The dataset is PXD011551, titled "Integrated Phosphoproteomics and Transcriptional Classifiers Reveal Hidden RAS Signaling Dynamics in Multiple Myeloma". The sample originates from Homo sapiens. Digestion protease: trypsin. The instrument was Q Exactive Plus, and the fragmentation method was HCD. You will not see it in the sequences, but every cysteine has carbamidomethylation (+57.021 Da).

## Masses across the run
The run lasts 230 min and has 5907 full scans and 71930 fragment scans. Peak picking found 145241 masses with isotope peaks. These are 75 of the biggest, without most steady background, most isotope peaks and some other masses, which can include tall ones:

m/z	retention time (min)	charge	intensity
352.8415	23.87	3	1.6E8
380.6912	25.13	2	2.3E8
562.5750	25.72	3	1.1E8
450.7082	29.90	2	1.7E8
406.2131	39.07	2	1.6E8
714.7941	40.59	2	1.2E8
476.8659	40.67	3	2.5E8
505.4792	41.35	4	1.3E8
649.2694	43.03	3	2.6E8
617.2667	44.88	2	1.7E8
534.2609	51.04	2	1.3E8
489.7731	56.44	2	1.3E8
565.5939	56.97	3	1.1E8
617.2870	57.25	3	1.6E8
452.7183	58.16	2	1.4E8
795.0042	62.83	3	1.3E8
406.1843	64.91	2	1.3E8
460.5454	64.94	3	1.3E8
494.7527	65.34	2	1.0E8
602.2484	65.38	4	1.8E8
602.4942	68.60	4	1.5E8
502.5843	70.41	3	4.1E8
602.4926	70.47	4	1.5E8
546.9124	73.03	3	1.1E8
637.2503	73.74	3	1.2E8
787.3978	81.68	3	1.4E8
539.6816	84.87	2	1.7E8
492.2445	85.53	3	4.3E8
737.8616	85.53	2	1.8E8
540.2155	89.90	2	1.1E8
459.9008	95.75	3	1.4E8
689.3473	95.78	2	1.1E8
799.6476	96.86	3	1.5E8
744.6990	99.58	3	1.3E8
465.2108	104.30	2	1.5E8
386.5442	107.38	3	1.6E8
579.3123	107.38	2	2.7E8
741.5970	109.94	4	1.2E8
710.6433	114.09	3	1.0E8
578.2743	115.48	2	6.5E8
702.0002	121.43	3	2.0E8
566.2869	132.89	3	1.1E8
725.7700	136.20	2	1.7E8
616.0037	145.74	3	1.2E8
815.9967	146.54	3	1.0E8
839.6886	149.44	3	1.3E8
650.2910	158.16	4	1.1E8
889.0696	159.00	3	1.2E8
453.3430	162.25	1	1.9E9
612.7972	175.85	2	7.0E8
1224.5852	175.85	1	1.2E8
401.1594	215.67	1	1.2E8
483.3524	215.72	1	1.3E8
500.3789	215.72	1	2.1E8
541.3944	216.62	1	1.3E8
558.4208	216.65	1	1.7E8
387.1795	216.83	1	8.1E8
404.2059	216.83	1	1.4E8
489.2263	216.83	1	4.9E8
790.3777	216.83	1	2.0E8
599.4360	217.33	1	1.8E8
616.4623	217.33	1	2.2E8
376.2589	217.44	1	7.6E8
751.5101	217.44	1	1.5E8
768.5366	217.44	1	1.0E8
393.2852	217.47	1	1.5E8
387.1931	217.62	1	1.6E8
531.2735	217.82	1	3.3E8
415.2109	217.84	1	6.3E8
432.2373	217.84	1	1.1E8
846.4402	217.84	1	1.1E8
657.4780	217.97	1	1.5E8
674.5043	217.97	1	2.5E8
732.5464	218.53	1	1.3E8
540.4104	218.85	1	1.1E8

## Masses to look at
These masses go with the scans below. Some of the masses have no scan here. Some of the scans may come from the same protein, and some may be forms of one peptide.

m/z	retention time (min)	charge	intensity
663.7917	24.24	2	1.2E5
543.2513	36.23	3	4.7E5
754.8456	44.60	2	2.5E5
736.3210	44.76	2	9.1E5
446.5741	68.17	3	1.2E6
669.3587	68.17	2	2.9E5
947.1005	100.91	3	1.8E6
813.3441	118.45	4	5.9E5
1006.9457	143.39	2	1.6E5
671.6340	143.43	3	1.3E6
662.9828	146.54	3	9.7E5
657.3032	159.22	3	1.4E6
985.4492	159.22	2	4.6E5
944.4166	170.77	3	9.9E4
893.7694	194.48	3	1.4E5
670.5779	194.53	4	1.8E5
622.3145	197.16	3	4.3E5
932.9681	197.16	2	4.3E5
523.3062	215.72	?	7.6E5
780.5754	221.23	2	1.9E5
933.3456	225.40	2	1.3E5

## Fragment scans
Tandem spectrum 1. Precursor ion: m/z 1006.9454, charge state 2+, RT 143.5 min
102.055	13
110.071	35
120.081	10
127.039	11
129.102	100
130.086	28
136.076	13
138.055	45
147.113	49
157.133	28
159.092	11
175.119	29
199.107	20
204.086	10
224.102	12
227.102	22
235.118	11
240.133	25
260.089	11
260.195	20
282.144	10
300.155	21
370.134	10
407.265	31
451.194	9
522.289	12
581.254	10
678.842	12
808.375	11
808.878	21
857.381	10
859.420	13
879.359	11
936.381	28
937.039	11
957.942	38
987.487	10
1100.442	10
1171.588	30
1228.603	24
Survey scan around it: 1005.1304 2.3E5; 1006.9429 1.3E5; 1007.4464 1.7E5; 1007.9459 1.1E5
Call: LADSGDGAGPS[+79.9663]PEEKDFLK, fairly confident
Annotation: 147.113 is y1, 260.195 is y2, 407.265 is y3, 522.289 is y4, 857.381 is y16^2, 300.155 is b3, 129.102 is y1-H2O, 130.086 is y1-NH3, 1171.588 is y10-H3PO4, 1228.603 is y11-H3PO4, 678.842 is y13-H3PO4^2, 808.375 is y16-H3PO4^2, 282.144 is b3-H2O, 157.133 is a2, 957.942 is parent-H3PO4^2, 199.107 is internal PE-CO, 227.102 is internal PE, 260.089 is internal DSG, 102.055 is Imm-E, 120.081 is Imm-F, 808.878 is y16-H3PO4^2 iso1

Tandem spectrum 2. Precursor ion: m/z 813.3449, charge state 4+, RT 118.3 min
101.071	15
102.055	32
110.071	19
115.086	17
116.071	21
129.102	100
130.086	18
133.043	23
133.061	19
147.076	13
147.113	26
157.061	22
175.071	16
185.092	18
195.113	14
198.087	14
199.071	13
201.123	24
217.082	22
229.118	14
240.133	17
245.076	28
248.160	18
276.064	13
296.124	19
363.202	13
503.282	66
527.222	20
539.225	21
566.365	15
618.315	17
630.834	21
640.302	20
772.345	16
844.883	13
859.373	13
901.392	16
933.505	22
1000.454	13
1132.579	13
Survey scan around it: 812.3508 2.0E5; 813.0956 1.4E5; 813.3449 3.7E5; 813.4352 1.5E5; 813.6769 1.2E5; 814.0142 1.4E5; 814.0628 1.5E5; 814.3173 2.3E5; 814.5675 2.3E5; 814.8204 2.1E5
Call: GT[+79.9663]GSGGQLQDLDCSSSDDEGAAQNSTKPSATK isolated at M+1, doubtful / GTGSGGQLQDLDCSSS[+79.9663]DDEGAAQNSTKPSATK isolated at M+1, doubtful / GTGS[+79.9663]GGQLQDLDCSSSDDEGAAQNSTKPSATK isolated at M+1, doubtful / GTGSGGQLQDLDCS[+79.9663]SSDDEGAAQNSTKPSATK isolated at M+1, doubtful
Same sequence; the site is what is uncertain.
Annotation (best match): 147.113 is y1, 248.160 is y2, 503.282 is y5, 933.505 is y9, 1132.579 is y11, 630.834 is y13^2, 129.102 is y1-H2O, 130.086 is y1-NH3, 116.071 is y2-NH3^2, 844.883 is y17-H2O^2, 198.087 is b3-H3PO4, 527.222 is b7-H3PO4, 640.302 is b8-H3PO4, 101.071 is Imm-Q, 102.055 is Imm-E, 133.043 is Imm-C(cam)

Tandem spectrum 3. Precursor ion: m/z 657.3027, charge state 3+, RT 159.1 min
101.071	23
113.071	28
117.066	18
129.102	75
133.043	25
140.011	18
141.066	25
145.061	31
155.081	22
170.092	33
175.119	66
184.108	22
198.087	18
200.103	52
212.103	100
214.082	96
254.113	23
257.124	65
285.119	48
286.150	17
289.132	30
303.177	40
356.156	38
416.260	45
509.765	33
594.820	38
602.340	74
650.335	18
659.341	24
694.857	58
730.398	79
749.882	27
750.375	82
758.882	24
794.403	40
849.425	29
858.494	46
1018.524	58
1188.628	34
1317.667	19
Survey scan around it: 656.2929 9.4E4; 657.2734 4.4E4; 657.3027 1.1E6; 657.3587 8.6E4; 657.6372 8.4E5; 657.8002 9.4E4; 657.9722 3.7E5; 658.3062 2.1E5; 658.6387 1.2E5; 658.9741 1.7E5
Call: SGS[+79.9663]AAQAEGLCKQWLQR, leaning / S[+79.9663]GSAAQAEGLCKQWLQR, doubtful
Same sequence; the site is what is uncertain.
Annotation (best match): 175.119 is y1, 303.177 is y2, 416.260 is y3, 602.340 is y4, 730.398 is y5, 858.494 is y6, 1018.524 is y7, 509.765 is y7^2, 1188.628 is y9, 594.820 is y9^2, 1317.667 is y10, 659.341 is y10^2, 694.857 is y11^2, 758.882 is y12^2, 794.403 is y13^2, 145.061 is b2, 286.150 is y2-NH3, 650.335 is y10-H2O^2, 749.882 is y12-H2O^2, 750.375 is y12-NH3^2, 214.082 is b3-H3PO4, 285.119 is b4-H3PO4, 356.156 is b5-H3PO4, 117.066 is a2, 200.103 is internal AQ, 289.132 is internal CK, 101.071 is Imm-Q, 133.043 is Imm-C(cam)

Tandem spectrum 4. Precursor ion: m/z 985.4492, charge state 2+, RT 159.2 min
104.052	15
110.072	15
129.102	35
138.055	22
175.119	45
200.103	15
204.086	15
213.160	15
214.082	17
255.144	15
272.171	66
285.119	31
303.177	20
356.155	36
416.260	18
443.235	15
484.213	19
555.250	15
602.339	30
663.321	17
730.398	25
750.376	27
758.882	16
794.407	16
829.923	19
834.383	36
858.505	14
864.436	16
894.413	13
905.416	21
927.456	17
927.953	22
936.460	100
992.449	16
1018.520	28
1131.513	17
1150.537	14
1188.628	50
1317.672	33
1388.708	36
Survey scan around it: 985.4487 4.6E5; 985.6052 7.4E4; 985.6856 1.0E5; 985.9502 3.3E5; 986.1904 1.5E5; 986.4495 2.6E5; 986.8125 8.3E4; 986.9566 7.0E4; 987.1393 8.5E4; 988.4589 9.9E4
Call: SGS[+79.9663]AAQAEGLCKQWLQR, fairly confident
Annotation: 175.119 is y1, 303.177 is y2, 416.260 is y3, 602.339 is y4, 730.398 is y5, 1018.520 is y7, 1188.628 is y9, 1317.672 is y10, 1388.708 is y11, 758.882 is y12^2, 794.407 is y13^2, 829.923 is y14^2, 750.376 is y12-NH3^2, 864.436 is y15-H3PO4^2, 214.082 is b3-H3PO4, 285.119 is b4-H3PO4, 356.155 is b5-H3PO4, 484.213 is b6-H3PO4, 555.250 is b7-H3PO4, 936.460 is parent-H3PO4^2, 200.103 is internal AQ

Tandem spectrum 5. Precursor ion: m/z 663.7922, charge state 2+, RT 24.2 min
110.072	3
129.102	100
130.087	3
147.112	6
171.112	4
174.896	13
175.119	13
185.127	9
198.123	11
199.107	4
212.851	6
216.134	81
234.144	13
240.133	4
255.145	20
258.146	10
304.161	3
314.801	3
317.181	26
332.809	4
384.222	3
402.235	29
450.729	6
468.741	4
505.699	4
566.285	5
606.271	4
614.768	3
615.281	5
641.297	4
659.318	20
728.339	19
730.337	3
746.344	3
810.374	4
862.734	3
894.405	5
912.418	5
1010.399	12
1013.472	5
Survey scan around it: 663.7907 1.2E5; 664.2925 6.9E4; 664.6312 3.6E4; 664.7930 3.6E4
Call: SKTPSS[+79.9663]PCPASK, leaning / SKTPS[+79.9663]SPCPASK, doubtful
Same sequence; the site is what is uncertain.
Annotation (best match): 147.112 is y1, 234.144 is y2, 402.235 is y4, 659.318 is y6, 1010.399 is y9, 505.699 is y9^2, 216.134 is b2, 317.181 is b3, 129.102 is y1-H2O, 130.087 is y1-NH3, 384.222 is y4-H2O, 728.339 is y7-H3PO4, 912.418 is y9-H3PO4, 1013.472 is y10-H3PO4, 198.123 is b2-H2O, 199.107 is b2-NH3

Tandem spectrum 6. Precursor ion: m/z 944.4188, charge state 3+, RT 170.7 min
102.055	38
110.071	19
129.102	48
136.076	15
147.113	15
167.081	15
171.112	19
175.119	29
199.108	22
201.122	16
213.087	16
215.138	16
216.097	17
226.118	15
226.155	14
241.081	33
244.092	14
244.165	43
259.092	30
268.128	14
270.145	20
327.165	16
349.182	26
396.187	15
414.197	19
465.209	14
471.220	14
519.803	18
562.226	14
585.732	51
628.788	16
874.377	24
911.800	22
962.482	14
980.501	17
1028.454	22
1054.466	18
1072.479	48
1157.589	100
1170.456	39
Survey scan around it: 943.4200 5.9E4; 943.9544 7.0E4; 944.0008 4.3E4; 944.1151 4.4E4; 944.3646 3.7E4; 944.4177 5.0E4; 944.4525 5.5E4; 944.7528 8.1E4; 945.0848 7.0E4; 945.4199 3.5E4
Call: TLS[+79.9663]PTPASATAPTSQGIPTSDEEST[+79.9663]PK, doubtful / TLS[+79.9663]PTPASATAPTSQGIPTSDEES[+79.9663]TPK, doubtful / TLSPT[+79.9663]PASATAPTSQGIPTSDEEST[+79.9663]PK, doubtful / TLSPT[+79.9663]PASATAPTSQGIPTSDEES[+79.9663]TPK, doubtful
Same sequence; the site is what is uncertain.
Annotation (best match): 147.113 is y1, 244.165 is y2, 1170.456 is y10, 585.732 is y10^2, 215.138 is b2, 129.102 is y1-H2O, 226.155 is y2-H2O, 874.377 is y8-H3PO4, 1072.479 is y10-H3PO4, 562.226 is b5-H2O, 980.501 is b11-H3PO4, 270.145 is internal TPA, 327.165 is internal PASA, 414.197 is internal PTSQ, 471.220 is internal PTSQG, 102.055 is Imm-E

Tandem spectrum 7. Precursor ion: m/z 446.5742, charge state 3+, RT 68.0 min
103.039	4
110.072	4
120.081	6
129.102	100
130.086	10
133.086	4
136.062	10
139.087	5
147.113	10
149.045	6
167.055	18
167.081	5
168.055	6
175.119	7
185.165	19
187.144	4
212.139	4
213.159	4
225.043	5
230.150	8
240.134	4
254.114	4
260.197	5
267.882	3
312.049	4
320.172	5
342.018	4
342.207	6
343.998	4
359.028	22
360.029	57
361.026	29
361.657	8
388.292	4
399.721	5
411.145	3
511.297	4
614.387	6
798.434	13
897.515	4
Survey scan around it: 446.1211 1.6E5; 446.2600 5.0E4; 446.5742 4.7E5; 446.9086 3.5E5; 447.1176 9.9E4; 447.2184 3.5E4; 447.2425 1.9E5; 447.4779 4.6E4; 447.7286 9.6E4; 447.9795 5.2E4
Call: TKIVDS[+79.9663]PEKLK, confident
Annotation: 147.113 is y1, 260.197 is y2, 388.292 is y3, 614.387 is y5, 230.150 is b2, 129.102 is y1-H2O, 130.086 is y1-NH3, 342.207 is y6-H3PO4^2, 798.434 is y7-H3PO4, 399.721 is y7-H3PO4^2, 212.139 is b2-H2O

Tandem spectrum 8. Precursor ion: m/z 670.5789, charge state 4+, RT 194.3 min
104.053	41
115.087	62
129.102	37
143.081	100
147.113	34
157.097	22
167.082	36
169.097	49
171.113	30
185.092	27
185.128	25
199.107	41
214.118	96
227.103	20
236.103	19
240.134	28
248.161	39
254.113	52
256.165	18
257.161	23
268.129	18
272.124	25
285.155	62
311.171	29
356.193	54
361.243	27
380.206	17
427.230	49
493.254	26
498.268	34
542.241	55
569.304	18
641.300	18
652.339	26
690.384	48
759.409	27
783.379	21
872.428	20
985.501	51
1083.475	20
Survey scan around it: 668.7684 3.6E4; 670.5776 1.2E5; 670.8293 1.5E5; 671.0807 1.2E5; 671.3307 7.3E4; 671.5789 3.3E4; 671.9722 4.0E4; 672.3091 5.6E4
Call: AAAAAAAATMALAAPSSPTPES[+79.9663]PTMLTK, confident
Annotation: 147.113 is y1, 248.161 is y2, 361.243 is y3, 690.384 is y6, 1083.475 is y9, 542.241 is y9^2, 641.300 is y11^2, 143.081 is b2, 214.118 is b3, 285.155 is b4, 356.193 is b5, 427.230 is b6, 498.268 is b7, 569.304 is b8, 872.428 is b11, 129.102 is y1-H2O, 759.409 is y7-H3PO4, 380.206 is y7-H3PO4^2, 493.254 is y9-H3PO4^2, 652.339 is b9-H2O, 783.379 is b10-H2O, 115.087 is a2, 257.161 is a4, 157.097 is internal PS-CO, 167.082 is internal PS-H2O, 169.097 is internal AP, 171.113 is internal PT-CO, 185.092 is internal PS, 185.128 is internal AL, 199.107 is internal PT, 227.103 is internal PE, 240.134 is internal AAP, 254.113 is internal PSS-H2O, 256.165 is internal ALA, 272.124 is internal PSS, 104.053 is Imm-M

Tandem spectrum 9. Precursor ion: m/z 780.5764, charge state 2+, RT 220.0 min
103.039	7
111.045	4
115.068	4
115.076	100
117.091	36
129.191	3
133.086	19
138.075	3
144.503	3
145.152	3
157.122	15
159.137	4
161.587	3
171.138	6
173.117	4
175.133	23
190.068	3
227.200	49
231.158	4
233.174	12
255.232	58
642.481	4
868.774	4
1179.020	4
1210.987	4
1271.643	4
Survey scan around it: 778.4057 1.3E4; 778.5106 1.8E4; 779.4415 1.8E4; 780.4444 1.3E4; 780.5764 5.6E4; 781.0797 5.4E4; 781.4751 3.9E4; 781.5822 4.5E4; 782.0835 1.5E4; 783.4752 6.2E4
Call: no reliable match

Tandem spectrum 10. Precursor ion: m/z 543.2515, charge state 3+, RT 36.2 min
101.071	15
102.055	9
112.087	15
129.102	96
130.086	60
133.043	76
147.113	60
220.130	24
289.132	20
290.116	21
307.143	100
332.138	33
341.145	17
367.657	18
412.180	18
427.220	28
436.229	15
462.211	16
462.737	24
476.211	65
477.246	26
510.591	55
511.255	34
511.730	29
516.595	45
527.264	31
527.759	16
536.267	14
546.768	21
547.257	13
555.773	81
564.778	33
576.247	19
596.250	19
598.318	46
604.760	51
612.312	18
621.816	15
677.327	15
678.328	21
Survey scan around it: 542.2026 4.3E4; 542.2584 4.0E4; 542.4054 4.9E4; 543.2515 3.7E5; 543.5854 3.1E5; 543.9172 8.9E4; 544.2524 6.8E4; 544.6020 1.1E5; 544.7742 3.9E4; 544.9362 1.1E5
Call: RGRS[+79.9663]GSAAQAEGLCK, leaning / RGRSGS[+79.9663]AAQAEGLCK, doubtful
Same sequence; the site is what is uncertain.
Annotation (best match): 147.113 is y1, 307.143 is y2, 477.246 is y4, 677.327 is y6, 341.145 is b6^2, 412.180 is b8^2, 476.211 is b9^2, 511.730 is b10^2, 576.247 is b11^2, 604.760 is b12^2, 129.102 is y1-H2O, 130.086 is y1-NH3, 289.132 is y2-H2O, 290.116 is y2-NH3, 220.130 is b4-H3PO4^2, 332.138 is b6-H2O^2, 367.657 is b7-H2O^2, 427.220 is b9-H3PO4^2, 462.737 is b10-H3PO4^2, 527.264 is b11-H3PO4^2, 555.773 is b12-H3PO4^2, 596.250 is b12-NH3^2, 612.312 is b13-H3PO4^2, 510.591 is parent-H3PO4^3, 101.071 is Imm-Q, 102.055 is Imm-E, 112.087 is Imm-R-NH3, 133.043 is Imm-C(cam)

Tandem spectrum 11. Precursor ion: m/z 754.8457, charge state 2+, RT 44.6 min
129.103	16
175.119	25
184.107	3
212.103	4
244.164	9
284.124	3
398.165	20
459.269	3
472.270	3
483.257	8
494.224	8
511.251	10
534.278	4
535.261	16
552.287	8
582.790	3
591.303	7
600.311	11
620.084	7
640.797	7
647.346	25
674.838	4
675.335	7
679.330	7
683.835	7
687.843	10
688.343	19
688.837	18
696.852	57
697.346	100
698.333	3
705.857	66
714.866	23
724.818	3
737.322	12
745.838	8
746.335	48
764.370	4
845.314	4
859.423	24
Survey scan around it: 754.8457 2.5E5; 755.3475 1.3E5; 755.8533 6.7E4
Call: QTPRS[+79.9663]PDSTANVR, leaning / QT[+79.9663]PRSPDSTANVR, doubtful
Same sequence; the site is what is uncertain.
Annotation (best match): 175.119 is y1, 459.269 is y4, 647.346 is y6, 859.423 is y8, 591.303 is y11-H3PO4^2, 212.103 is b2-H2O, 552.287 is b5-H3PO4, 764.370 is b7-H3PO4, 845.314 is b7-NH3, 705.857 is parent-H3PO4^2, 745.838 is parent-H2O^2, 746.335 is parent-NH3^2

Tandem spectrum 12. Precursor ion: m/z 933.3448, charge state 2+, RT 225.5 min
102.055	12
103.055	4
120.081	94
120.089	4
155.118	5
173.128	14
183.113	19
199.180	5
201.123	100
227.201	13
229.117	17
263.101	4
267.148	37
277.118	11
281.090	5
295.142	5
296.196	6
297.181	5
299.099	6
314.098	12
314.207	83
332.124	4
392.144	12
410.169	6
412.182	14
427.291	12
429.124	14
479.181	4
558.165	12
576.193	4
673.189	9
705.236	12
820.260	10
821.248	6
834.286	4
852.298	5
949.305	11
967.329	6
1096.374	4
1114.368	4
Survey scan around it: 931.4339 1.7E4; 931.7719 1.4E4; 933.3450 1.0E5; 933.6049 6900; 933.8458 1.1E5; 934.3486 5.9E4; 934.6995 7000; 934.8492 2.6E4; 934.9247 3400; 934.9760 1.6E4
Call: FFDS[+79.9663]EDEDFEILS[+79.9663]L, confident
Annotation: 299.099 is y2, 412.182 is y3, 295.142 is b2, 410.169 is b3, 821.248 is b6, 201.123 is y2-H3PO4, 281.090 is y2-H2O, 314.207 is y3-H3PO4, 427.291 is y4-H3PO4, 852.298 is b7-H3PO4, 967.329 is b8-H3PO4, 267.148 is a2, 263.101 is internal FD, 277.118 is internal FE, 392.144 is internal EDF, 102.055 is Imm-E, 120.081 is Imm-F

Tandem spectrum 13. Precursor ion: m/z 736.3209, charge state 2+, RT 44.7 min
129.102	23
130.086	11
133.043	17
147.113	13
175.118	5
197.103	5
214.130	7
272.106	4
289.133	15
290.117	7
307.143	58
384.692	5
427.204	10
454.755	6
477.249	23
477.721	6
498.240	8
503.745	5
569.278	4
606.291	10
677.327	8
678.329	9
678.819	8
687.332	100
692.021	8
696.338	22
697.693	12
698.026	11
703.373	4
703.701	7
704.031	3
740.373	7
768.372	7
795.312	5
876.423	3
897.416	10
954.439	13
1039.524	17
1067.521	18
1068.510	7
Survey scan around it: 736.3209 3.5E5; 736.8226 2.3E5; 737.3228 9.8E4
Call: GRSGS[+79.9663]AAQAEGLCK, leaning / GRS[+79.9663]GSAAQAEGLCK, doubtful
Same sequence; the site is what is uncertain.
Annotation (best match): 147.113 is y1, 307.143 is y2, 477.249 is y4, 606.291 is y5, 677.327 is y6, 876.423 is y8, 214.130 is b2, 795.312 is b8, 129.102 is y1-H2O, 130.086 is y1-NH3, 289.133 is y2-H2O, 290.117 is y2-NH3, 197.103 is b2-NH3, 427.204 is b5-H3PO4, 498.240 is b6-H3PO4, 569.278 is b7-H3PO4, 768.372 is b9-H3PO4, 384.692 is b9-H3PO4^2, 897.416 is b10-H3PO4, 954.439 is b11-H3PO4, 477.721 is b11-H3PO4^2, 1067.521 is b12-H3PO4, 687.332 is parent-H3PO4^2, 133.043 is Imm-C(cam)

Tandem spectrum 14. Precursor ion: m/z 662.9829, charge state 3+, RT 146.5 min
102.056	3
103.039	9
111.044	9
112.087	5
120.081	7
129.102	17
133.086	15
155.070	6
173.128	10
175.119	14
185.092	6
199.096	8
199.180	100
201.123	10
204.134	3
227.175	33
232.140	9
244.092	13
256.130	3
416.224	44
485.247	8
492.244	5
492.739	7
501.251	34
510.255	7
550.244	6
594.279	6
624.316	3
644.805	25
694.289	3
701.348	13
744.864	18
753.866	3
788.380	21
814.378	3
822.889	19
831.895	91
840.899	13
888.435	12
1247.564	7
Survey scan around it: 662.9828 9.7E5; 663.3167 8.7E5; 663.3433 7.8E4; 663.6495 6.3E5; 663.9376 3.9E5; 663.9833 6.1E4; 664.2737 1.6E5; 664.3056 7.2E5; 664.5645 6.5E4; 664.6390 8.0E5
Call: LLSSSLTADCSLRS[+79.9663]PSGR, fairly confident
Annotation: 175.119 is y1, 232.140 is y2, 416.224 is y4, 550.244 is y9^2, 227.175 is b2, 485.247 is y5-H3PO4, 501.251 is y9-H3PO4^2, 594.279 is y11-H3PO4^2, 644.805 is y12-H3PO4^2, 701.348 is y13-H3PO4^2, 744.864 is y14-H3PO4^2, 788.380 is y15-H3PO4^2, 831.895 is y16-H3PO4^2, 888.435 is y17-H3PO4^2, 199.180 is a2, 173.128 is internal LS-CO, 185.092 is internal PS, 201.123 is internal LS, 112.087 is Imm-R-NH3

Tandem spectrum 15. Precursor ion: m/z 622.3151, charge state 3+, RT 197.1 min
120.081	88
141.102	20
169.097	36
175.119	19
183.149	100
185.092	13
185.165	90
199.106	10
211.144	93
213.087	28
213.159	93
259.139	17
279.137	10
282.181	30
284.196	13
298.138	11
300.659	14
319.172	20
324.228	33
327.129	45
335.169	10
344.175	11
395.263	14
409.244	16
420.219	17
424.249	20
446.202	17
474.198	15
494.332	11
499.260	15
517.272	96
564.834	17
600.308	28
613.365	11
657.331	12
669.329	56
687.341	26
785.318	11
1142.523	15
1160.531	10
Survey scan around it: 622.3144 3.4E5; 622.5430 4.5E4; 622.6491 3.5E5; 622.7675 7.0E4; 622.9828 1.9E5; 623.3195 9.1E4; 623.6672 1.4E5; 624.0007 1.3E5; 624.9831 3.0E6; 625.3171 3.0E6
Call: VLAPILPDNFST[+79.9663]PTGSR, confident
Annotation: 175.119 is y1, 319.172 is y3, 420.219 is y4, 517.272 is y5, 259.139 is y5^2, 785.318 is y7, 213.159 is b2, 284.196 is b3, 494.332 is b5, 499.260 is y5-H2O, 600.308 is y6-H3PO4, 300.659 is y6-H3PO4^2, 687.341 is y7-H3PO4, 344.175 is y7-H3PO4^2, 1160.531 is y11-H3PO4, 185.165 is a2, 141.102 is internal AP-CO, 169.097 is internal AP, 183.149 is internal PI-CO, 185.092 is internal PD-CO, 199.106 is internal PT, 211.144 is internal PI, 213.087 is internal PD, 282.181 is internal LAP, 324.228 is internal PIL, 327.129 is internal PDN, 395.263 is internal LAPI, 474.198 is internal PDNF, 120.081 is Imm-F

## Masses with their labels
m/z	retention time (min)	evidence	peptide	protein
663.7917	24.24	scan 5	SKTPSS[+79.9663]PCPASK (site uncertain)	INCENP
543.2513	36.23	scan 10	RGRS[+79.9663]GSAAQAEGLCK (site uncertain)	ALG3
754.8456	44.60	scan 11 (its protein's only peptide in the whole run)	QTPRS[+79.9663]PDSTANVR (site uncertain)	SRGAP2 (or a close relative) (rests on one peptide)
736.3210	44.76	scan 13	GRSGS[+79.9663]AAQAEGLCK (site uncertain)	ALG3
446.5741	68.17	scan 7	TKIVDS[+79.9663]PEKLK	NUF2
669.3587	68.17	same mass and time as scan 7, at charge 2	TKIVDS[+79.9663]PEKLK	NUF2
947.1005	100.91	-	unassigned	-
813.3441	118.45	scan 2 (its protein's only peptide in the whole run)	GT[+79.9663]GSGGQLQDLDCSSSDDEGAAQNSTKPSATK isolated at M+1 (only a guess)	SRPRA, if the peptide is right (rests on one peptide)
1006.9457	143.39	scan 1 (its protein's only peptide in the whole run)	LADSGDGAGPS[+79.9663]PEEKDFLK	GPKOW (rests on one peptide)
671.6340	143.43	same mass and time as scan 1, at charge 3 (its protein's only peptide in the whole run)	LADSGDGAGPS[+79.9663]PEEKDFLK	GPKOW (rests on one peptide)
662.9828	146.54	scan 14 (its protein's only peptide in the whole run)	LLSSSLTADCSLRS[+79.9663]PSGR	NAA30 (rests on one peptide)
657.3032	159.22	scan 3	SGS[+79.9663]AAQAEGLCKQWLQR (site uncertain)	ALG3
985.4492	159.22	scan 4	SGS[+79.9663]AAQAEGLCKQWLQR	ALG3
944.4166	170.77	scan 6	TLS[+79.9663]PTPASATAPTSQGIPTSDEEST[+79.9663]PK (only a guess)	INCENP, if the peptide is right
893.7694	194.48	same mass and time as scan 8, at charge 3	AAAAAAAATMALAAPSSPTPES[+79.9663]PTMLTK	INCENP
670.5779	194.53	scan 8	AAAAAAAATMALAAPSSPTPES[+79.9663]PTMLTK	INCENP
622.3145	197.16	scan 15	VLAPILPDNFST[+79.9663]PTGSR	INCENP
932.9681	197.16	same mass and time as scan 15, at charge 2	VLAPILPDNFST[+79.9663]PTGSR	INCENP
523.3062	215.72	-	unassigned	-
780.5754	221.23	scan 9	unassigned	-
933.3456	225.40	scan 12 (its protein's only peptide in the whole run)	FFDS[+79.9663]EDEDFEILS[+79.9663]L	ATG4B (rests on one peptide)

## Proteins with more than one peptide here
- Scans 3, 4, 10 and 13: 3 peptides of Dol-P-Man:Man(5)GlcNAc(2)-PP-Dol alpha-1,3-mannosyltransferase (ALG3, Q92685). These scans cover residues 8-27 of its 438 residues.
- Scans 5, 8 and 15: 3 peptides of Inner centromere protein (INCENP, Q9NQS7). These scans cover residues 127-154, 281-297 and 476-487 of its 918 residues. Scan 6 may belong here too.